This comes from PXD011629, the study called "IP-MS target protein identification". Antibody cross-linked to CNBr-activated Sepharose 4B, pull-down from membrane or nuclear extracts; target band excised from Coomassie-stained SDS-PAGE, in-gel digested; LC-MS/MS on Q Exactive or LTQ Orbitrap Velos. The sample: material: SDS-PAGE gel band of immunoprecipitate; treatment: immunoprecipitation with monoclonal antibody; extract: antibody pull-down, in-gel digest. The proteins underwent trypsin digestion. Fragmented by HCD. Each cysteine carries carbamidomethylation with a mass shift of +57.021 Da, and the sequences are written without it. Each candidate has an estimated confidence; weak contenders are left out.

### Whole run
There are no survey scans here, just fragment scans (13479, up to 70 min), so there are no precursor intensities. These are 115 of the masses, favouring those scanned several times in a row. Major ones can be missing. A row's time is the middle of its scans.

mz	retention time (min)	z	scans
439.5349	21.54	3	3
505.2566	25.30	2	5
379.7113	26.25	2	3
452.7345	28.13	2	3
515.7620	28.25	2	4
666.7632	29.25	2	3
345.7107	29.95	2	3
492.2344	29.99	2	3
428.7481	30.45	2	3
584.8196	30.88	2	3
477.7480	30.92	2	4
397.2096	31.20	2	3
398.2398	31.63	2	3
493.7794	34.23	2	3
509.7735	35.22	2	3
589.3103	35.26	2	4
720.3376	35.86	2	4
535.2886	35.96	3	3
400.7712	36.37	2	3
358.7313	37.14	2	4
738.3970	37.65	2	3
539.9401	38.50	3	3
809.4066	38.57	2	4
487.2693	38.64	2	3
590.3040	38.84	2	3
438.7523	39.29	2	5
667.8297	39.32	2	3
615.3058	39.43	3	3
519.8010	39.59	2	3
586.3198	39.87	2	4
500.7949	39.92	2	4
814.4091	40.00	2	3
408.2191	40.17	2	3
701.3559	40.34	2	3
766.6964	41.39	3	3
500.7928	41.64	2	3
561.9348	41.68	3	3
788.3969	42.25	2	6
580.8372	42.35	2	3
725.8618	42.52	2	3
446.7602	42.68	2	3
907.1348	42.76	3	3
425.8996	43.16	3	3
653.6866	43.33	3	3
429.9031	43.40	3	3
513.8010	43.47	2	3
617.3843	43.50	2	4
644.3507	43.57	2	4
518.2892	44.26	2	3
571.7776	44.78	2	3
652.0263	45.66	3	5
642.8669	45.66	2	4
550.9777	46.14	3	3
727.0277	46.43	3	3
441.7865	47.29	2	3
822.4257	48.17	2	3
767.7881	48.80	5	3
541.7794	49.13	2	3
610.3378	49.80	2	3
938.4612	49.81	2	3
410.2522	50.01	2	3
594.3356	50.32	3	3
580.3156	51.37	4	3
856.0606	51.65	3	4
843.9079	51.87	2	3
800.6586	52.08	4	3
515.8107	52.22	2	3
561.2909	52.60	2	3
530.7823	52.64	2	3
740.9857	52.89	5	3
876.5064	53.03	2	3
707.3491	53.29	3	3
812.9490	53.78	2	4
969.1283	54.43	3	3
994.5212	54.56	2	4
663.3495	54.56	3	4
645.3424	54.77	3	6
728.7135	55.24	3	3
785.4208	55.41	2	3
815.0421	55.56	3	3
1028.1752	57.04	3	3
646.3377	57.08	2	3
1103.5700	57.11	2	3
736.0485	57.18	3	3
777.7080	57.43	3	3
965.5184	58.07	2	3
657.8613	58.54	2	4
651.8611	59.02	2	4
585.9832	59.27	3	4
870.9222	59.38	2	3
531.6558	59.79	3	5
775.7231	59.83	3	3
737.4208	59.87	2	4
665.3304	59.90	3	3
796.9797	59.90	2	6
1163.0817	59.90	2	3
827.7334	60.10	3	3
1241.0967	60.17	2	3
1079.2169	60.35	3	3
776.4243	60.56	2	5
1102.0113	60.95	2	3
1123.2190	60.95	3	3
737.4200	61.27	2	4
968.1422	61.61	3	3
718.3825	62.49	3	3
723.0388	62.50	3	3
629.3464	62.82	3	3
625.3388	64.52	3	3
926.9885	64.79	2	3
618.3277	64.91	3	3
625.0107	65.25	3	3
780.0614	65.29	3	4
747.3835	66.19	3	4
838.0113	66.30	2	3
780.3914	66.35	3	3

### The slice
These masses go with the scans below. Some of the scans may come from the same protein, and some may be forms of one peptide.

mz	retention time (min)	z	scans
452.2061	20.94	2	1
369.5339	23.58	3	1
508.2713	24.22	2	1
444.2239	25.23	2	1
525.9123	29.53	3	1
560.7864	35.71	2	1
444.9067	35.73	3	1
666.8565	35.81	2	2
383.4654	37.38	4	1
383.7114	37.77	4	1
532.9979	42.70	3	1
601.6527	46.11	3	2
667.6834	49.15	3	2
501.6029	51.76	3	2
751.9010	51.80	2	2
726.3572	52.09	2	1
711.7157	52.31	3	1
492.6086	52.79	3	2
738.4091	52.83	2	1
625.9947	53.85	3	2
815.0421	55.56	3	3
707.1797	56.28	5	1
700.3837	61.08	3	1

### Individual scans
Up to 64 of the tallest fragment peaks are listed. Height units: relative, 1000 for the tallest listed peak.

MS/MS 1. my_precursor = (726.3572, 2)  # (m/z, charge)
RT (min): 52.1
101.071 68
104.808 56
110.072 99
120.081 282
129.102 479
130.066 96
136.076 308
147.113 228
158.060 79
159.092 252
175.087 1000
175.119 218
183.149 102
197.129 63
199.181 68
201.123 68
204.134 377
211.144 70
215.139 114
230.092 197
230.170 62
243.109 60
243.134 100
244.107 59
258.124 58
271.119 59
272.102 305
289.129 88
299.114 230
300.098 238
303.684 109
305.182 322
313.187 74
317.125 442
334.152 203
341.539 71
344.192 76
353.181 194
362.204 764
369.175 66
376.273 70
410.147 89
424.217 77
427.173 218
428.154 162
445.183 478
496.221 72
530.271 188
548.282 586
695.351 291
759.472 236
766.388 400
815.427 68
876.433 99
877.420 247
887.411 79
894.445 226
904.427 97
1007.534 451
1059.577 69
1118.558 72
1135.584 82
Peak identities: 101.071 (imm Q) | 120.081 (imm F) | 129.102 (y1-H2O) | 147.113 (y1) | 159.092 (imm W) | 175.087 (a1) | 204.134 (y2) | 243.109 (internal-NQ) | 244.107 (internal-WG) | 289.129 (a2) | 299.114 (b2-H2O) | 300.098 (b2-NH3) | 305.182 (y3) | 313.187 (internal-LQA) | 317.125 (b2) | 344.192 (y4-H2O) | 362.204 (y4) | 427.173 (b3-H2O) | 428.154 (b3-NH3) | 445.183 (b3) | 530.271 (y5-H2O) | 548.282 (y5) | 695.351 (y6) | 766.388 (y7) | 876.433 (y8-H2O) | 877.420 (y8-NH3) | 887.411 (b7-NH3) | 894.445 (y8) | 904.427 (b7) | 1007.534 (y9) | 1118.558 (y10-NH3) | 1135.584 (y10)
Suggested sequence: W[Oxidation]NQLQAFWGTGK
How sure: 75%
Alternatives: none
Source protein: Nucleoporin p54 (NUP54, Q7Z3B4, Homo sapiens), if the peptide is right

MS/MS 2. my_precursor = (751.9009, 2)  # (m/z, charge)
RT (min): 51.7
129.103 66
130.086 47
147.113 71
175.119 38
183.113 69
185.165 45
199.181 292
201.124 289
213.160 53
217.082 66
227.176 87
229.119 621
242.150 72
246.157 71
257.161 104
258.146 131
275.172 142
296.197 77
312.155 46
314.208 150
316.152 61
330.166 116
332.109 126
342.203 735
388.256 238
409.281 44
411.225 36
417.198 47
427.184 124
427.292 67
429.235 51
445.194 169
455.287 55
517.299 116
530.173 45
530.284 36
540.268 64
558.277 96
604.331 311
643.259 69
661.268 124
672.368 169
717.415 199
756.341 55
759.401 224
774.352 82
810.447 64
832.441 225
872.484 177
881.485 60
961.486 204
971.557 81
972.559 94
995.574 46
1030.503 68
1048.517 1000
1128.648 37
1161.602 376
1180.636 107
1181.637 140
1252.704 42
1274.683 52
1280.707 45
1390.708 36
Peak identities: 129.103 (y1-H2O) | 130.086 (y1-NH3) | 147.113 (y1) | 201.124 (a2) | 217.082 (internal-SE) | 229.119 (b2) | 242.150 (internal-LQ) | 257.161 (y2-H2O) | 258.146 (y2-NH3) | 275.172 (y2) | 312.155 (internal-ISE-H2O) | 314.208 (a3) | 316.152 (internal-DIS) | 330.166 (internal-ISE) | 332.109 (internal-SED) | 342.203 (b3) | 388.256 (y3) | 427.292 (a4) | 429.235 (internal-DIIS) | 445.194 (internal-ISED) | 455.287 (b4) | 517.299 (y4) | 604.331 (y5) | 717.415 (y6) | 832.441 (y7) | 961.486 (y8) | 1030.503 (y9-H2O) | 1048.517 (y9) | 1161.602 (y10) | 1274.683 (y11)
Suggested sequence: LDIISEDISELQK
How sure: 99%
Alternatives: none
Source protein: Nucleoporin p54 (NUP54, Q7Z3B4, Homo sapiens)
Another precursor seems to contribute: LLSRPQDALEGVVLSPSLEAR (3+), giving 175.119 (y1) | 227.176 (b2) | 246.157 (y2) | 672.368 (y6) | 759.401 (y7) | 810.447 (b7) | 872.484 (y8) | 881.485 (b8) | 971.557 (y9) | 1180.636 (b11)

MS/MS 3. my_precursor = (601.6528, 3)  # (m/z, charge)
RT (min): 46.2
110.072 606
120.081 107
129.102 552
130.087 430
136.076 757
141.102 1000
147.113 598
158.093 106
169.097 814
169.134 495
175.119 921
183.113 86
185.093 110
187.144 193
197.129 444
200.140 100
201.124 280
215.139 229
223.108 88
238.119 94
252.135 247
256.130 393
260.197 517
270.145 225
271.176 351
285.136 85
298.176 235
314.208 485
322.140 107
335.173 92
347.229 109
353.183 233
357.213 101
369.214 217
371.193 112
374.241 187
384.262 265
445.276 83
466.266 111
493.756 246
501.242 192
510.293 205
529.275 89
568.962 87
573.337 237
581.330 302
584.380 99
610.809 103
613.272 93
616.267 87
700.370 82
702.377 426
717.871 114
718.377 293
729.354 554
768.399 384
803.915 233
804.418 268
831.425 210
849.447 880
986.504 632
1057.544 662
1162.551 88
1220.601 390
Peak identities: 110.072 (imm H) | 120.081 (imm F) | 129.102 (y1-H2O) | 130.087 (y1-NH3) | 136.076 (imm Y) | 141.102 (internal-PA-CO) | 147.113 (y1) | 169.097 (internal-PA) | 169.134 (a2) | 187.144 (internal-TL-CO) | 197.129 (b2) | 215.139 (internal-TL) | 252.135 (internal-PAT-H2O) | 260.197 (y2) | 270.145 (internal-PAT) | 285.136 (internal-HF) | 357.213 (y3-NH3) | 369.214 (b4) | 371.193 (internal-PATT) | 374.241 (y3) | 445.276 (y4) | 493.756 (y8 2+) | 529.275 (y9 2+) | 573.337 (y5) | 610.809 (y10 2+) | 702.377 (y6) | 717.871 (y12 2+) | 768.399 (y13 2+) | 803.915 (y14 2+) | 804.418 (y14 2+ iso1) | 849.447 (y7) | 986.504 (y8) | 1057.544 (y9) | 1220.601 (y10)
Suggested sequence: VPATTLYAHFEQANIK
How sure: 99%
Alternatives: none
Source protein: Nucleoporin p54 (NUP54, Q7Z3B4, Homo sapiens)

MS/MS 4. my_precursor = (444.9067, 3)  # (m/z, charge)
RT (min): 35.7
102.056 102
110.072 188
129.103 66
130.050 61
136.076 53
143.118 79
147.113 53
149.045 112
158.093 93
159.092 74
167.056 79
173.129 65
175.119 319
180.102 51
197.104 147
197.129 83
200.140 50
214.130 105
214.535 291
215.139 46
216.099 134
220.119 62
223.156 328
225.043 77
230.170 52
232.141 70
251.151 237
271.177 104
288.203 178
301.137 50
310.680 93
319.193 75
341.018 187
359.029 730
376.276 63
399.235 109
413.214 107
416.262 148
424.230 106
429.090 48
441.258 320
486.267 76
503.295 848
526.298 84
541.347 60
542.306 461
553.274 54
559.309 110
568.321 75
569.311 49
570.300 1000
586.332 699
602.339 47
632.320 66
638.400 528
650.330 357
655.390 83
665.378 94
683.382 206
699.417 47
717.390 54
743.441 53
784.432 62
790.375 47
Peak identities: 102.056 (imm E) | 158.093 (y1-NH3) | 175.119 (y1) | 197.104 (b2-NH3) | 214.130 (b2) | 216.099 (internal-SQ) | 271.177 (y2-NH3) | 288.203 (y2) | 399.235 (y3-NH3) | 416.262 (y3) | 424.230 (b4-NH3) | 441.258 (b4) | 486.267 (y4-NH3) | 503.295 (y4) | 542.306 (a5) | 553.274 (b5-NH3) | 570.300 (b5) | 586.332 (y5-CH4SO) | 632.320 (y5-H2O) | 650.330 (y5) | 655.390 (a6) | 665.378 (b6-H2O) | 683.382 (b6) | 699.417 (y6-CH4SO)
Suggested sequence: GRLNELM[Oxidation]SQIR
How sure: 99%
Alternatives: none
Source protein: Nucleoporin p54 (NUP54, Q7Z3B4, Homo sapiens)

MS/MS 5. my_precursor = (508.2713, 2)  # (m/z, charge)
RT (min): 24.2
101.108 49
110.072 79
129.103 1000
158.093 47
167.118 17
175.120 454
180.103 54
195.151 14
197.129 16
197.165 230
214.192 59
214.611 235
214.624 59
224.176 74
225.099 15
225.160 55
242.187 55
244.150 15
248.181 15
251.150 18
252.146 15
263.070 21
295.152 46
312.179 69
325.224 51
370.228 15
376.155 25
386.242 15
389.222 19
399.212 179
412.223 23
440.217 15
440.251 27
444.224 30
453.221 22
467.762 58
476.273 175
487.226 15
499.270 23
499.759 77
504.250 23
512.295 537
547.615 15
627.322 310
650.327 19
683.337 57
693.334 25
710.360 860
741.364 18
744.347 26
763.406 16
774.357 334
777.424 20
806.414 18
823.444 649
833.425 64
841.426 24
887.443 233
Peak identities: 101.108 (a1) | 110.072 (imm H) | 158.093 (y1-NH3) | 175.120 (y1) | 214.192 (a2) | 224.176 (b2-H2O) | 225.099 (internal-SH) | 225.160 (b2-NH3) | 242.187 (b2) | 263.070 (internal-M[Oxidation]D) | 295.152 (y2-NH3) | 312.179 (y2) | 325.224 (b3-CH4SO) | 376.155 (internal-LM[Oxidation]D) | 389.222 (b3) | 399.212 (y3) | 412.223 (y7-CH4SO 2+) | 440.251 (b4-CH4SO) | 444.224 (y7 2+) | 476.273 (p-CH4SO 2+) | 487.226 (b4-NH3) | 499.270 (p-H2O 2+) | 499.759 (p-NH3 2+) | 504.250 (b4) | 512.295 (y4) | 627.322 (y5) | 710.360 (y6-CH4SO) | 774.357 (y6) | 777.424 (b7-CH4SO) | 823.444 (y7-CH4SO) | 841.426 (b7) | 887.443 (y7)
Suggested sequence: KLM[Oxidation]DLSHR
How sure: 99%
Alternatives: none
Source protein: Nucleoporin p54 (NUP54, Q7Z3B4, Homo sapiens)

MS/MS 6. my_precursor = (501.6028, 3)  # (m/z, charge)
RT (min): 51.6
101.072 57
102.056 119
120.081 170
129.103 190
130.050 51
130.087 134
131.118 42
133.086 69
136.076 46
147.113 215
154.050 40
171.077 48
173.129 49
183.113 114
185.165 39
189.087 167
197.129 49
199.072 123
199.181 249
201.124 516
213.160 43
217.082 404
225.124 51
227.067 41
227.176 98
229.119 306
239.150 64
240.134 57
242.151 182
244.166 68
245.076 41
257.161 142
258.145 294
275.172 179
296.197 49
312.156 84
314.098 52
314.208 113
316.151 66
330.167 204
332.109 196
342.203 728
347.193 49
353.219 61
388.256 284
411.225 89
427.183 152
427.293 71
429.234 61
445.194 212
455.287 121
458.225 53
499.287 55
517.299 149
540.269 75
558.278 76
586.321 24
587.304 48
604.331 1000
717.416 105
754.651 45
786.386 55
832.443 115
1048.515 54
The same neutral mass as scan 2, in a different charge state and at about the same time. Shared peaks include that scan's y1, y2, y3, y4, y5, y6, y7 and y9.
Peak identities: 101.072 (imm Q) | 102.056 (imm E) | 129.103 (y1-H2O) | 130.087 (y1-NH3) | 147.113 (y1) | 189.087 (internal-SE-CO) | 199.072 (internal-SE-H2O) | 199.181 (internal-II-CO) | 201.124 (a2) | 217.082 (internal-SE) | 227.067 (internal-ED-H2O) | 227.176 (internal-II) | 229.119 (b2) | 242.151 (internal-LQ) | 245.076 (internal-ED) | 257.161 (y2-H2O) | 258.145 (y2-NH3) | 275.172 (y2) | 312.156 (internal-ISE-H2O) | 314.098 (internal-SED-H2O) | 314.208 (a3) | 316.151 (internal-DIS) | 330.167 (internal-ISE) | 332.109 (internal-SED) | 342.203 (b3) | 388.256 (y3) | 427.293 (a4) | 429.234 (internal-DIIS) | 445.194 (internal-ISED) | 455.287 (b4) | 458.225 (internal-SELQ) | 499.287 (y4-H2O) | 517.299 (y4) | 586.321 (y5-H2O) | 587.304 (y5-NH3) | 604.331 (y5) | 717.416 (y6) | 786.386 (b7) | 832.443 (y7) | 1048.515 (y9)
Suggested sequence: LDIISEDISELQK
How sure: 99%
Alternatives: none
Source protein: Nucleoporin p54 (NUP54, Q7Z3B4, Homo sapiens)

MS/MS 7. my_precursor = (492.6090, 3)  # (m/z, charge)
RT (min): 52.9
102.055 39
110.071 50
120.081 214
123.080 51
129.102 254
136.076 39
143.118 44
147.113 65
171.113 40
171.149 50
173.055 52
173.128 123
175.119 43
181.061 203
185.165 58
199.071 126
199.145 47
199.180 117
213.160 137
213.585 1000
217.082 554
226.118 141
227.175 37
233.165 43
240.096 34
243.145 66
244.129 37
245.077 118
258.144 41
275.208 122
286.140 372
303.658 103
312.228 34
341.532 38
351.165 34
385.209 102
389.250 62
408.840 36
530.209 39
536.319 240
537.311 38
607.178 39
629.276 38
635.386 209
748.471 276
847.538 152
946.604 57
Peak identities: 102.055 (imm E) | 120.081 (imm F) | 129.102 (y1-H2O) | 147.113 (y1) | 217.082 (a2) | 245.077 (b2) | 275.208 (y2) | 286.140 (internal-DGL) | 312.228 (internal-LVV) | 385.209 (internal-DGLV) | 389.250 (y3) | 530.209 (b5) | 536.319 (y4) | 629.276 (b6) | 635.386 (y5) | 748.471 (y6) | 847.538 (y7) | 946.604 (y8)
Suggested sequence: DEDGLVVLVFNKK
How sure: 99%
Alternatives: none
Source protein: Nucleoporin p54 (NUP54, Q7Z3B4, Homo sapiens)

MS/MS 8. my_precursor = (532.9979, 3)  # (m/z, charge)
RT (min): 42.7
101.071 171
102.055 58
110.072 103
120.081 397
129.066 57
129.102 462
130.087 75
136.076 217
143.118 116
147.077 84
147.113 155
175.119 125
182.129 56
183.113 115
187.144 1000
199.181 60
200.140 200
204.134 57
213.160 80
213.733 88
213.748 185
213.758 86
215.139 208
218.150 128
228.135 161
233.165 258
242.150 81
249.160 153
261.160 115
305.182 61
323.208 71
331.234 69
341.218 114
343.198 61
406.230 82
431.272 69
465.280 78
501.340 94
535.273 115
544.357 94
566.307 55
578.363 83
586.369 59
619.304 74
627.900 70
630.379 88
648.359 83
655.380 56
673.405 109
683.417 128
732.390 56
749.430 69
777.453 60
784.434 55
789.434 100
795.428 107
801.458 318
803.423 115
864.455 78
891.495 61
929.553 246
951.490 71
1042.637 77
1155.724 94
Peak identities: 101.071 (imm Q) | 102.055 (imm E) | 129.102 (y1-H2O) | 130.087 (y1-NH3) | 147.113 (y1) | 187.144 (a2) | 215.139 (b2) | 341.218 (internal-LQV) | 343.198 (b3) | 431.272 (y3) | 465.280 (y7 2+) | 544.357 (y4) | 578.363 (y9 2+) | 627.900 (y10 2+) | 673.405 (y5) | 683.417 (y11-NH3 2+) | 784.434 (y6-NH3) | 801.458 (y6) | 929.553 (y7) | 1042.637 (y8) | 1155.724 (y9)
Suggested sequence: TLQVLIKQEIQRK
How sure: 99%
Alternatives: none
Source protein: Nucleoporin p54 (NUP54, Q7Z3B4, Homo sapiens)

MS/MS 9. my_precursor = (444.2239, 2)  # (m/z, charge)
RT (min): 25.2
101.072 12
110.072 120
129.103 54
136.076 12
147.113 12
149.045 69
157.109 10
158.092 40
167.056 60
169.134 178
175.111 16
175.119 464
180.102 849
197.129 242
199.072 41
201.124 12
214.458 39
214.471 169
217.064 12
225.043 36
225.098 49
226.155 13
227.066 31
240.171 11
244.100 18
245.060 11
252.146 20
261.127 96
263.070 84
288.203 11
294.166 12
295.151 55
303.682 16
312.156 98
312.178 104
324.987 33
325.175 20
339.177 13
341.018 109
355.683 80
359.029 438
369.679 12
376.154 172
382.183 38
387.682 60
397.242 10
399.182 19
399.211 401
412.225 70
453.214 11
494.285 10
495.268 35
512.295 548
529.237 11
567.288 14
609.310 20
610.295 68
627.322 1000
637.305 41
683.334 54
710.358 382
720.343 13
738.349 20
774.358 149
Relative to scan 5, the neutral mass is about 128.09 Da lighter. The peaks in common include scan 5's y1, y2, y3, y4, y5 and y6. Shifted by that mass: scan 5's b3 to 261.127 (b2 here), b4 to 376.154 (b3 here).
Peak identities: 110.072 (imm H) | 157.109 (y1-H2O) | 158.092 (y1-NH3) | 175.119 (y1) | 197.129 (b2-CH4SO) | 201.124 (internal-LS) | 225.098 (internal-SH) | 261.127 (b2) | 263.070 (internal-M[Oxidation]D) | 294.166 (y2-H2O) | 295.151 (y2-NH3) | 312.156 (b3-CH4SO) | 312.178 (y2) | 355.683 (y6-CH4SO 2+) | 376.154 (b3) | 382.183 (y3-NH3) | 387.682 (y6 2+) | 399.211 (y3) | 412.225 (p-CH4SO 2+) | 453.214 (internal-DLSH) | 494.285 (y4-H2O) | 495.268 (y4-NH3) | 512.295 (y4) | 609.310 (y5-H2O) | 610.295 (y5-NH3) | 627.322 (y5) | 710.358 (y6-CH4SO) | 774.358 (y6)
Suggested sequence: LM[Oxidation]DLSHR
How sure: 99%
Alternatives: none
Source protein: Nucleoporin p54 (NUP54, Q7Z3B4, Homo sapiens)

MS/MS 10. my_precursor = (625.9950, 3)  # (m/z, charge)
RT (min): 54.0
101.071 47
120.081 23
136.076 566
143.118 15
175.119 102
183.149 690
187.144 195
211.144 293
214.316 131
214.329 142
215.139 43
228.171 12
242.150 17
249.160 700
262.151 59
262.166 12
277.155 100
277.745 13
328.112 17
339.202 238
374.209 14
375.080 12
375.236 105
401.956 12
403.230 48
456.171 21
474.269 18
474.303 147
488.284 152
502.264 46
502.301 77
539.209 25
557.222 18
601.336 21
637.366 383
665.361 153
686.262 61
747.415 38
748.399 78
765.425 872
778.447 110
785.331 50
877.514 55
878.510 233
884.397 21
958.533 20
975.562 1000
Peak identities: 101.071 (imm Q) | 136.076 (imm Y) | 175.119 (y1) | 187.144 (a2) | 215.139 (b2) | 403.230 (y3) | 502.301 (y4) | 665.361 (y5) | 778.447 (y6) | 877.514 (y7)
Suggested sequence: TLPDDQTEVVIYVVER
How sure: 90%
Alternatives: none
Source protein: Nucleoporin p54 (NUP54, Q7Z3B4, Homo sapiens)

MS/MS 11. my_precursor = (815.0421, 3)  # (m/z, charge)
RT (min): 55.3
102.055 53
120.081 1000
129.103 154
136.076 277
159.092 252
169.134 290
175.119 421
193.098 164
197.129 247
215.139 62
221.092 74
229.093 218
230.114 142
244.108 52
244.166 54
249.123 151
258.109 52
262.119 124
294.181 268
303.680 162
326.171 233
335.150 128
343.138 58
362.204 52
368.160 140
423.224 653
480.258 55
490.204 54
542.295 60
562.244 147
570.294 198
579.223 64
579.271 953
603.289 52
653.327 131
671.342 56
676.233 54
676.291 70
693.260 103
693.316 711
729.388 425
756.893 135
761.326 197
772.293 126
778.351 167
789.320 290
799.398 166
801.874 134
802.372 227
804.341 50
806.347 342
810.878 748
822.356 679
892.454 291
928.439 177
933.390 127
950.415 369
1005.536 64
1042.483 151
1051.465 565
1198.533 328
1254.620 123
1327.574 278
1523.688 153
Peak identities: 102.055 (imm E) | 120.081 (imm F) | 136.076 (imm Y) | 169.134 (internal-PV-CO) | 175.119 (y1) | 193.098 (a2) | 197.129 (internal-PV) | 221.092 (b2) | 229.093 (internal-NN) | 230.114 (internal-TQ) | 249.123 (internal-FT) | 258.109 (internal-QE) | 262.119 (internal-FN) | 294.181 (internal-PPV) | 326.171 (internal-PVE) | 335.150 (y2) | 343.138 (internal-NNN) | 368.160 (b3) | 423.224 (internal-PPVE) | 490.204 (internal-FNNN) | 562.244 (y4-NH3) | 570.294 (internal-PPVEF) | 579.223 (b5-NH3) | 579.271 (y4) | 671.342 (internal-PPVEFT) | 676.291 (y5-NH3) | 693.260 (b6-NH3) | 693.316 (y5) | 801.874 (y13-H2O 2+) | 802.372 (y13-NH3 2+) | 804.341 (y6-H2O) | 806.347 (b7-NH3) | 810.878 (y13 2+) | 822.356 (y6) | 933.390 (y7-NH3) | 950.415 (y7) | 1051.465 (y8) | 1198.533 (y9) | 1327.574 (y10) | 1523.688 (y12)
Suggested sequence: GYFNNNIPPVEFTQENPFCR
How sure: 99%
Alternatives: none
Source protein: Nucleoporin p54 (NUP54, Q7Z3B4, Homo sapiens)

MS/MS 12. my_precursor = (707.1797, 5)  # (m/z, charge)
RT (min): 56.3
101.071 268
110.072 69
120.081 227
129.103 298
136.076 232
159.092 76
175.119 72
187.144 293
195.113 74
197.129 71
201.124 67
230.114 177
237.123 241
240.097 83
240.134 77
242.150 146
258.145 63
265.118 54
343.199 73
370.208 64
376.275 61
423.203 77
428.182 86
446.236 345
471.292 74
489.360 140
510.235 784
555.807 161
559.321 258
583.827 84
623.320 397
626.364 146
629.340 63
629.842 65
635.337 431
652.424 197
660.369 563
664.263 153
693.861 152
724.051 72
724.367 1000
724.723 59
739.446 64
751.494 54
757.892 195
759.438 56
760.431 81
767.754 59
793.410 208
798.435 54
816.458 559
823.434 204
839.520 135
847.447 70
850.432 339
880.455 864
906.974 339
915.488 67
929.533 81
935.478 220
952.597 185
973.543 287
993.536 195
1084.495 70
Peak identities: 101.071 (imm Q) | 110.072 (imm H) | 120.081 (b2-NH3 2+) | 136.076 (imm Y) | 175.119 (y1) | 197.129 (internal-VP) | 201.124 (internal-VT) | 230.114 (internal-TQ) | 240.134 (internal-GVT-H2O) | 242.150 (internal-QL) | 258.145 (internal-GVT) | 343.199 (internal-TQL) | 370.208 (internal-QLQ) | 423.203 (y3) | 446.236 (y4-CH4SO) | 471.292 (internal-IKTQ) | 510.235 (y4) | 555.807 (b10 2+) | 559.321 (y5-CH4SO) | 623.320 (y5) | 626.364 (b6) | 629.340 (b11 2+) | 629.842 (b11 2+ iso1) | 660.369 (y6-CH4SO) | 693.861 (b12 2+) | 724.051 (b19 3+) | 724.367 (y6) | 739.446 (b7) | 757.892 (b13 2+) | 759.438 (y7-CH4SO) | 793.410 (b14 2+) | 816.458 (y8-CH4SO) | 823.434 (y7) | 850.432 (b15 2+) | 880.455 (y8) | 906.974 (b16 2+) | 973.543 (b9) | 993.536 (y9)
Suggested sequence: RVPATTLYAHFEQANIKTQLQQLGVTLSM[Oxidation]TR
How sure: 99%
Alternatives: none
Source protein: Nucleoporin p54 (NUP54, Q7Z3B4, Homo sapiens)

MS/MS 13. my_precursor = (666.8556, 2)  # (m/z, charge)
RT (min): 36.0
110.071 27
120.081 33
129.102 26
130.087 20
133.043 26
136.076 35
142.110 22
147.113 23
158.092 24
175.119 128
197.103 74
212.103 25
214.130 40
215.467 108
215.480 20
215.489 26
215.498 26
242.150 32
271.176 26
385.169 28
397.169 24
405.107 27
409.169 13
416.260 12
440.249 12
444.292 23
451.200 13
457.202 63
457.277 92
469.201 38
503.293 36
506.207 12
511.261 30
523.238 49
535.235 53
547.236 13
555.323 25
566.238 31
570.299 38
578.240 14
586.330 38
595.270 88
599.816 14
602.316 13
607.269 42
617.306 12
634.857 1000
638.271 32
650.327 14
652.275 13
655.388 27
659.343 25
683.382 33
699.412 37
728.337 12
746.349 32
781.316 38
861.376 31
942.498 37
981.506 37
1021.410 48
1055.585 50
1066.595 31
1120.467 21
The same neutral mass as scan 4, in a different charge state and at about the same time. Shared peaks include that scan's b2, b5, b6, y1, y3, y4 and y5.
Peak identities: 158.092 (y1-NH3) | 175.119 (y1) | 197.103 (b2-NH3) | 214.130 (b2) | 271.176 (y2-NH3) | 416.260 (y3) | 503.293 (y4) | 570.299 (b5) | 586.330 (y5-CH4SO) | 634.857 (p-CH4SO 2+) | 650.327 (y5) | 655.388 (a6) | 683.382 (b6) | 699.412 (y6-CH4SO) | 942.498 (y8-CH4SO) | 981.506 (b9-CH4SO) | 1055.585 (y9-CH4SO)
Suggested sequence: GRLNELM[Oxidation]SQIR
How sure: 90%
Alternatives: none
Source protein: Nucleoporin p54 (NUP54, Q7Z3B4, Homo sapiens)

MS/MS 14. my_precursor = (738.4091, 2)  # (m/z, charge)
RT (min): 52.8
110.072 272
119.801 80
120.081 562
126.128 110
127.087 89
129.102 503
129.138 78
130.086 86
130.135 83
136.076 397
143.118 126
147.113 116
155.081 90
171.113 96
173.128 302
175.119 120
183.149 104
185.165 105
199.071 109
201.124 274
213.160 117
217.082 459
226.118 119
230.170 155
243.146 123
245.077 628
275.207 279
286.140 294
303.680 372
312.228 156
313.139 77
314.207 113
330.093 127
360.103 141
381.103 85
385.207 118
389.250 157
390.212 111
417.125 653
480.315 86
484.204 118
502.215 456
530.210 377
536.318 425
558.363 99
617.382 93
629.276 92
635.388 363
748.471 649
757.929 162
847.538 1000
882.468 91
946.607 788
The same neutral mass as scan 7, at another charge and at about the same time. Recurring here: scan 7's y1, y2, y3, y4, y5, y6, y7 and y8.
Peak identities: 120.081 (imm F) | 129.102 (y1-H2O) | 130.086 (y1-NH3) | 143.118 (internal-GL-CO) | 147.113 (y1) | 171.113 (internal-GL) | 185.165 (internal-LV-CO) | 213.160 (internal-LV) | 217.082 (a2) | 243.146 (internal-NK) | 245.077 (b2) | 275.207 (y2) | 286.140 (internal-DGL) | 312.228 (internal-LVV) | 360.103 (b3) | 385.207 (internal-DGLV) | 389.250 (y3) | 390.212 (internal-FNK) | 417.125 (b4) | 502.215 (a5) | 530.210 (b5) | 536.318 (y4) | 629.276 (b6) | 635.388 (y5) | 748.471 (y6) | 847.538 (y7) | 946.607 (y8)
Suggested sequence: DEDGLVVLVFNKK
How sure: 99%
Alternatives: none
Source protein: Nucleoporin p54 (NUP54, Q7Z3B4, Homo sapiens)

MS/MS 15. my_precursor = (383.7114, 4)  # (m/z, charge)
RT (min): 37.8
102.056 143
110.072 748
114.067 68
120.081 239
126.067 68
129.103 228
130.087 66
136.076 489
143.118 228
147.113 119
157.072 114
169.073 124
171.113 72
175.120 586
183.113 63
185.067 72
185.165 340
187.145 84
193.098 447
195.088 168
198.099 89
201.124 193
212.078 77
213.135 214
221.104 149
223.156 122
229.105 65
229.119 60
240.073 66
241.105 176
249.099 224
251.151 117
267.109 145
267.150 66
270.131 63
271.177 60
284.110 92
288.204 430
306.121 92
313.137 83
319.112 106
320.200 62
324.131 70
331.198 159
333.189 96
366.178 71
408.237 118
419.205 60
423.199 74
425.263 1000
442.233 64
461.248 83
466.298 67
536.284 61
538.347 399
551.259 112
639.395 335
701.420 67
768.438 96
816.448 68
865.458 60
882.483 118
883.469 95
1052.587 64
Peak identities: 102.056 (imm E) | 110.072 (imm H) | 143.118 (internal-GL-CO) | 171.113 (internal-GL) | 175.120 (y1) | 185.165 (a2) | 195.088 (internal-HG) | 201.124 (internal-VE-CO) | 213.135 (y3 2+) | 223.156 (internal-IH-CO) | 229.119 (internal-VE) | 249.099 (internal-EH-H2O) | 251.151 (internal-IH) | 267.109 (internal-EH) | 271.177 (y2-NH3) | 288.204 (y2) | 306.121 (internal-EHG-H2O) | 320.200 (y5 2+) | 324.131 (internal-EHG) | 366.178 (internal-VEH) | 408.237 (y3-NH3) | 423.199 (internal-VEHG) | 425.263 (y3) | 442.233 (y7 2+) | 461.248 (b4-H2O) | 536.284 (b5) | 538.347 (y4) | 639.395 (y5) | 768.438 (y6) | 865.458 (y7-H2O) | 883.469 (y7)
Suggested sequence: LVEHGLN[Deamidated]ETIHIR
How sure: 90%
Alternatives: none
Source protein: Nucleoporin p54 (NUP54, Q7Z3B4, Homo sapiens)

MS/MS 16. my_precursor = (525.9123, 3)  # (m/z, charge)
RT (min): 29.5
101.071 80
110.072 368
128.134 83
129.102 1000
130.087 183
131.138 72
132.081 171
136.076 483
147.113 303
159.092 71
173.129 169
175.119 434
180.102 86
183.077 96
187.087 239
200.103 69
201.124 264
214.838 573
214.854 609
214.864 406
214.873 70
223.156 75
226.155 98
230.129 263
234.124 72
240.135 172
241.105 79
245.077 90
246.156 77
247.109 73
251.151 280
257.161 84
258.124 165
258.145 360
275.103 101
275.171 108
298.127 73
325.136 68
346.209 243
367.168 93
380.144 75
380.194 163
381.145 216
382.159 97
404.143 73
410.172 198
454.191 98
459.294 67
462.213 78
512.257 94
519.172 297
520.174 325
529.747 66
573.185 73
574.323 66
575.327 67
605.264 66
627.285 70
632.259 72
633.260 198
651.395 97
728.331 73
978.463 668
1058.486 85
Peak identities: 110.072 (imm H) | 159.092 (imm W) | 175.119 (y1) | 230.129 (a2) | 246.156 (y2) | 258.124 (b2) | 512.257 (y4) | 529.747 (y9 2+) | 627.285 (y5) | 728.331 (y6) | 1058.486 (y9)
Suggested sequence: AWLM[Oxidation]SDKTDHEAR
How sure: 99%
Alternatives: none
Source protein: Mannosyl-oligosaccharide 1,2-alpha-mannosidase IB (MAN1A2, O60476, Homo sapiens)

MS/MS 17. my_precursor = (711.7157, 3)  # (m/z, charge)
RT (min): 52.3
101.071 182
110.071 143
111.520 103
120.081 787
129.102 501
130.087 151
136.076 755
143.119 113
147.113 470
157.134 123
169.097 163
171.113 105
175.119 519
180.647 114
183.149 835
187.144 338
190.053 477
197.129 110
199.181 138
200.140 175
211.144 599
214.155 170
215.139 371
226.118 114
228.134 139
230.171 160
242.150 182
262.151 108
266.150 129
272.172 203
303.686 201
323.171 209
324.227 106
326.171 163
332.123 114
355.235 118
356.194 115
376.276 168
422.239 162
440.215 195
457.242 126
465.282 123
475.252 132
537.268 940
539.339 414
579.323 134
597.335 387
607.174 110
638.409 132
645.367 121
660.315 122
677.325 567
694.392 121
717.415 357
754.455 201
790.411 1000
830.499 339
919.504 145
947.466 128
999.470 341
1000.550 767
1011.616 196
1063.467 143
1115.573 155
Peak identities: 101.071 (a1) | 129.102 (y1-H2O) | 130.087 (y1-NH3) | 147.113 (y1) | 200.140 (y2-H2O) | 214.155 (a2) | 226.118 (internal-PAG) | 228.134 (internal-AGV) | 242.150 (b2) | 266.150 (internal-PPA) | 323.171 (internal-PPAG) | 324.227 (internal-PII) | 326.171 (internal-DPI) | 355.235 (b3) | 356.194 (internal-LQN) | 422.239 (internal-PPAGV) | 440.215 (internal-PAGVD) | 457.242 (y4-H2O) | 465.282 (b4-H2O) | 475.252 (y4) | 537.268 (internal-PPAGVD) | 579.323 (b5-H2O) | 597.335 (b5) | 677.325 (y5) | 694.392 (b6) | 790.411 (y6) | 919.504 (b9) | 1000.550 (y8) | 1115.573 (y9)
Suggested sequence: QLLQNPPAGVDPIIW[Oxidation]EQAK
How sure: 90%
Alternatives: none
Source protein: Nucleoporin p54 (NUP54, Q7Z3B4, Homo sapiens)

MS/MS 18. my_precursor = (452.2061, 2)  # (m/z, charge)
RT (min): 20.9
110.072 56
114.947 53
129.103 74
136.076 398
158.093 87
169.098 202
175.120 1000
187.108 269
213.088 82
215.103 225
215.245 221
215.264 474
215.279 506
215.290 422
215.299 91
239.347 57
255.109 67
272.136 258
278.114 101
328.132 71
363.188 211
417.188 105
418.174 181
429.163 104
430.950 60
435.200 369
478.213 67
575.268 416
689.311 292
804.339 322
Peak identities: 129.103 (y1-H2O) | 187.108 (a2) | 215.103 (b2) | 363.188 (y3) | 429.163 (internal-PDSE) | 478.213 (y4) | 575.268 (y5) | 689.311 (y6) | 804.339 (y7)
Suggested sequence: VDNPDSEK
How sure: 99%
Alternatives: none
Source protein: Nucleoporin p54 (NUP54, Q7Z3B4, Homo sapiens)

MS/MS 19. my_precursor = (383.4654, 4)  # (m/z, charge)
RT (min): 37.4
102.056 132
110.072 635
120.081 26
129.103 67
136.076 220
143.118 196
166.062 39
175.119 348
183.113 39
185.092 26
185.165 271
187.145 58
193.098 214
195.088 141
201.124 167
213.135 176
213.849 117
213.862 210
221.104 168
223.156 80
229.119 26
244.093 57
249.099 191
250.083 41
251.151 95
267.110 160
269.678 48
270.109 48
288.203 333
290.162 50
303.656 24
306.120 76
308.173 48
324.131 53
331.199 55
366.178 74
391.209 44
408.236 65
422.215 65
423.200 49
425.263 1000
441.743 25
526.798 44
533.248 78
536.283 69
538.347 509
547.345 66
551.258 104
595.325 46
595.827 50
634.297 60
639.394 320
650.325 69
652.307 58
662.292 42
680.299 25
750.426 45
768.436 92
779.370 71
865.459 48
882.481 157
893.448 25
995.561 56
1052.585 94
Compared with scan 15, this peptide measures about 0.98 Da lighter. Shared peaks include scan 15's b5, y1, y2, y3, y3 2+, y4, y5 and y6. Moved by the same mass, divided by the ion's charge: that scan's y7 to 882.481, y7 2+ to 441.743.
Peak identities: 102.056 (imm E) | 110.072 (imm H) | 175.119 (y1) | 185.165 (a2) | 195.088 (internal-HG) | 201.124 (internal-VE-CO) | 213.135 (y3 2+) | 223.156 (internal-IH-CO) | 229.119 (internal-VE) | 244.093 (internal-NE) | 249.099 (internal-EH-H2O) | 251.151 (internal-IH) | 267.110 (internal-EH) | 269.678 (y4 2+) | 288.203 (y2) | 306.120 (internal-EHG-H2O) | 308.173 (internal-HGL) | 324.131 (internal-EHG) | 366.178 (internal-VEH) | 408.236 (y3-NH3) | 422.215 (internal-HGLN) | 423.200 (internal-VEHG) | 425.263 (y3) | 441.743 (y7 2+) | 526.798 (y9 2+) | 536.283 (b5) | 538.347 (y4) | 595.325 (y10 2+) | 595.827 (y10 2+ iso1) | 639.394 (y5) | 750.426 (y6-H2O) | 768.436 (y6) | 865.459 (y7-NH3) | 882.481 (y7) | 995.561 (y8) | 1052.585 (y9)
Suggested sequence: LVEHGLNETIHIR
How sure: 99%
Alternatives: none
Source protein: Nucleoporin p54 (NUP54, Q7Z3B4, Homo sapiens)

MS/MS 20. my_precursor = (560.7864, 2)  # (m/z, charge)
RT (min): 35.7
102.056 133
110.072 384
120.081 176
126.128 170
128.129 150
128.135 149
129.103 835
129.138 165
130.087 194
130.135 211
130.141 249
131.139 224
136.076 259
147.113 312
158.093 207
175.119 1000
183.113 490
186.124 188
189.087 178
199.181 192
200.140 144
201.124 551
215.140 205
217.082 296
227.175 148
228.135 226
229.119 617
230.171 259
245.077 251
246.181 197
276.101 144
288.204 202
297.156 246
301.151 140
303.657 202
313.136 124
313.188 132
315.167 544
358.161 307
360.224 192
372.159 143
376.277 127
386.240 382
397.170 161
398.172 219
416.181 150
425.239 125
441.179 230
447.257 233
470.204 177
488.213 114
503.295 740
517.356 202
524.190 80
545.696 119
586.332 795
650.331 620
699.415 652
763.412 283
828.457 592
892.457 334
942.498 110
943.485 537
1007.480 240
Relative to scan 13, the neutral mass is about 212.14 Da lighter. Shared peaks include scan 13's y1, y4 and y5. Moved by the same mass: scan 13's b5 to 358.161 (b3 here).
Peak identities: 102.056 (imm E) | 158.093 (y1-NH3) | 175.119 (y1) | 201.124 (a2) | 229.119 (b2) | 288.204 (y2) | 358.161 (b3) | 503.295 (y4) | 586.332 (y5-CH4SO) | 650.331 (y5) | 699.415 (y6-CH4SO) | 763.412 (y6) | 828.457 (y7-CH4SO) | 892.457 (y7) | 943.485 (y8-CH4SO) | 1007.480 (y8)
Suggested sequence: LN[Deamidated]ELM[Oxidation]SQIR
How sure: 99%
Alternatives: none
Source protein: Nucleoporin p54 (NUP54, Q7Z3B4, Homo sapiens)

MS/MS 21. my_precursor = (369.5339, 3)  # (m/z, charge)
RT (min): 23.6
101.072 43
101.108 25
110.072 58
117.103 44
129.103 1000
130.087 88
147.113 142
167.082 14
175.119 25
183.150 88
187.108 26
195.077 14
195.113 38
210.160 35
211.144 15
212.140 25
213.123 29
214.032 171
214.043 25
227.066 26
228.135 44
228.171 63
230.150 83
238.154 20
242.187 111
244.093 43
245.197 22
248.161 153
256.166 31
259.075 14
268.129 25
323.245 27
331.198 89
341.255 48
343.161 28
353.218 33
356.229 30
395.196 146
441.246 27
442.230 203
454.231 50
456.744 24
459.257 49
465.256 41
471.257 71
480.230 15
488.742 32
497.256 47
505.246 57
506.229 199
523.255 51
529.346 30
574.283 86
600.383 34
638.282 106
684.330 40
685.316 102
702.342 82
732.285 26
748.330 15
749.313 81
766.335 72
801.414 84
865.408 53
Peak identities: 101.072 (imm Q) | 101.108 (imm K) | 129.103 (y1-H2O) | 130.087 (y1-NH3) | 147.113 (y1) | 230.150 (y2-H2O) | 242.187 (b2) | 248.161 (y2) | 323.245 (b3-H2O) | 331.198 (y3-CH4SO) | 341.255 (b3) | 343.161 (internal-VQD) | 356.229 (internal-KVQ) | 395.196 (y3) | 459.257 (y4-CH4SO) | 465.256 (y8-CH4SO 2+) | 471.257 (internal-KVQD) | 488.742 (y8-NH3 2+) | 497.256 (y8 2+) | 505.246 (y4-H2O) | 506.229 (y4-NH3) | 523.255 (y4) | 574.283 (y5-CH4SO) | 638.282 (y5) | 702.342 (y6-CH4SO) | 748.330 (y6-H2O) | 749.313 (y6-NH3) | 766.335 (y6) | 801.414 (y7-CH4SO) | 865.408 (y7)
Suggested sequence: LKVQDQM[Oxidation]TK
How sure: 99%
Alternatives: none
Source protein: Nucleoporin p54 (NUP54, Q7Z3B4, Homo sapiens)

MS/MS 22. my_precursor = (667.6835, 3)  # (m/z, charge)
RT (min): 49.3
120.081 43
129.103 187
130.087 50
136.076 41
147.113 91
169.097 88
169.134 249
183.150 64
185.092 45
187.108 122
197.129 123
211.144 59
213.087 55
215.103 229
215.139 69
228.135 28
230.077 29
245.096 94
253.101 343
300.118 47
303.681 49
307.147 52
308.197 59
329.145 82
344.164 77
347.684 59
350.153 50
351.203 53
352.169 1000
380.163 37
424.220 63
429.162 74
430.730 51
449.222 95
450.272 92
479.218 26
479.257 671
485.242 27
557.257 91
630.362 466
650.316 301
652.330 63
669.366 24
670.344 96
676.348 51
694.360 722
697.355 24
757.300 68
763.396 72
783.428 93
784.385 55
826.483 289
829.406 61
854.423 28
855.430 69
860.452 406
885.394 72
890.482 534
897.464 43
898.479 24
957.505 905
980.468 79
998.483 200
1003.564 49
Peak identities: 120.081 (imm F) | 129.103 (y1-H2O) | 130.087 (y1-NH3) | 147.113 (y1) | 187.108 (a2) | 215.103 (b2) | 300.118 (internal-PDS) | 329.145 (b3) | 344.164 (internal-VPM[Oxidation]) | 347.684 (y6 2+) | 351.203 (y3) | 429.162 (internal-PDSE) | 450.272 (y4) | 557.257 (internal-PDSEK) | 630.362 (y6-CH4SO) | 670.344 (internal-PDSEKL) | 694.360 (y6) | 757.300 (b7) | 826.483 (y8-CH4SO) | 885.394 (b8) | 890.482 (y8) | 980.468 (b9-H2O) | 998.483 (b9) | 1003.564 (y9)
Suggested sequence: VDNPDSEKLIPVPM[Oxidation]VGFK
How sure: 99%
Alternatives: none
Source protein: Nucleoporin p54 (NUP54, Q7Z3B4, Homo sapiens)

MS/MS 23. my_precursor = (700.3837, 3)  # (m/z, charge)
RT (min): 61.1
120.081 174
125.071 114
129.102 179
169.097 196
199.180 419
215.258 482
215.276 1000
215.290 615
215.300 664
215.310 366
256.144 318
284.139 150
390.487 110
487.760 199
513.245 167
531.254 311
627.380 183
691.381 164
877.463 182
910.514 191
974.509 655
Peak identities: 120.081 (imm F) | 129.102 (y1-H2O) | 199.180 (a2) | 487.760 (y8 2+) | 531.254 (internal-PAFNT) | 627.380 (y6-CH4SO) | 691.381 (y6) | 877.463 (y7) | 910.514 (y8-CH4SO) | 974.509 (y8)
Suggested sequence: LLPAFNTPTGIPWAM[Oxidation]VNLK
How sure: 60%
Alternatives: none
Source protein: Mannosyl-oligosaccharide 1,2-alpha-mannosidase IB (MAN1A2, O60476, Homo sapiens), if the peptide is right

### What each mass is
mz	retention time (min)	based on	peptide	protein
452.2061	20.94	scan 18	VDNPDSEK	NUP54
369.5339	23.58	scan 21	LKVQDQM[Oxidation]TK	NUP54
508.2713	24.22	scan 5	KLM[Oxidation]DLSHR	NUP54
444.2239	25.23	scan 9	LM[Oxidation]DLSHR	NUP54
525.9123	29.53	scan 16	AWLM[Oxidation]SDKTDHEAR	MAN1A2
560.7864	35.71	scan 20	LN[Deamidated]ELM[Oxidation]SQIR	NUP54
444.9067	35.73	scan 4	GRLNELM[Oxidation]SQIR	NUP54
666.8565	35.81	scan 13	GRLNELM[Oxidation]SQIR	NUP54
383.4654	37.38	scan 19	LVEHGLNETIHIR	NUP54
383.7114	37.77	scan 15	LVEHGLN[Deamidated]ETIHIR	NUP54
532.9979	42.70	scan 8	TLQVLIKQEIQRK	NUP54
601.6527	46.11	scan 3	VPATTLYAHFEQANIK	NUP54
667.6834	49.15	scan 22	VDNPDSEKLIPVPM[Oxidation]VGFK	NUP54
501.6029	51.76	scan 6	LDIISEDISELQK	NUP54
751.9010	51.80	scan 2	LDIISEDISELQK	NUP54
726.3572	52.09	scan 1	W[Oxidation]NQLQAFWGTGK (uncertain)	NUP54, if the peptide is right
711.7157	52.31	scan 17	QLLQNPPAGVDPIIW[Oxidation]EQAK	NUP54
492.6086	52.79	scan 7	DEDGLVVLVFNKK	NUP54
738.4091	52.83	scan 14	DEDGLVVLVFNKK	NUP54
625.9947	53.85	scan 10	TLPDDQTEVVIYVVER	NUP54
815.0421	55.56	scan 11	GYFNNNIPPVEFTQENPFCR	NUP54
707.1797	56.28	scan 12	RVPATTLYAHFEQANIKTQLQQLGVTLSM[Oxidation]TR	NUP54
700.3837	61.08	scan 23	LLPAFNTPTGIPWAM[Oxidation]VNLK (uncertain)	MAN1A2, if the peptide is right

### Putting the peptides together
- Scans 2, 3, 4, 5, 6, 7, 8, 9, 10, 11, 12, 13, 14, 15, 17, 18, 19, 20, 21 and 22: 16 peptides of Nucleoporin p54 (NUP54, Q7Z3B4, Homo sapiens). These scans cover residues 153-172, 186-198, 232-247, 255-285, 295-331, 337-345, 351-363, 378-398, 429-439 and 490-502 of its 507 residues. Scan 1 may belong here too.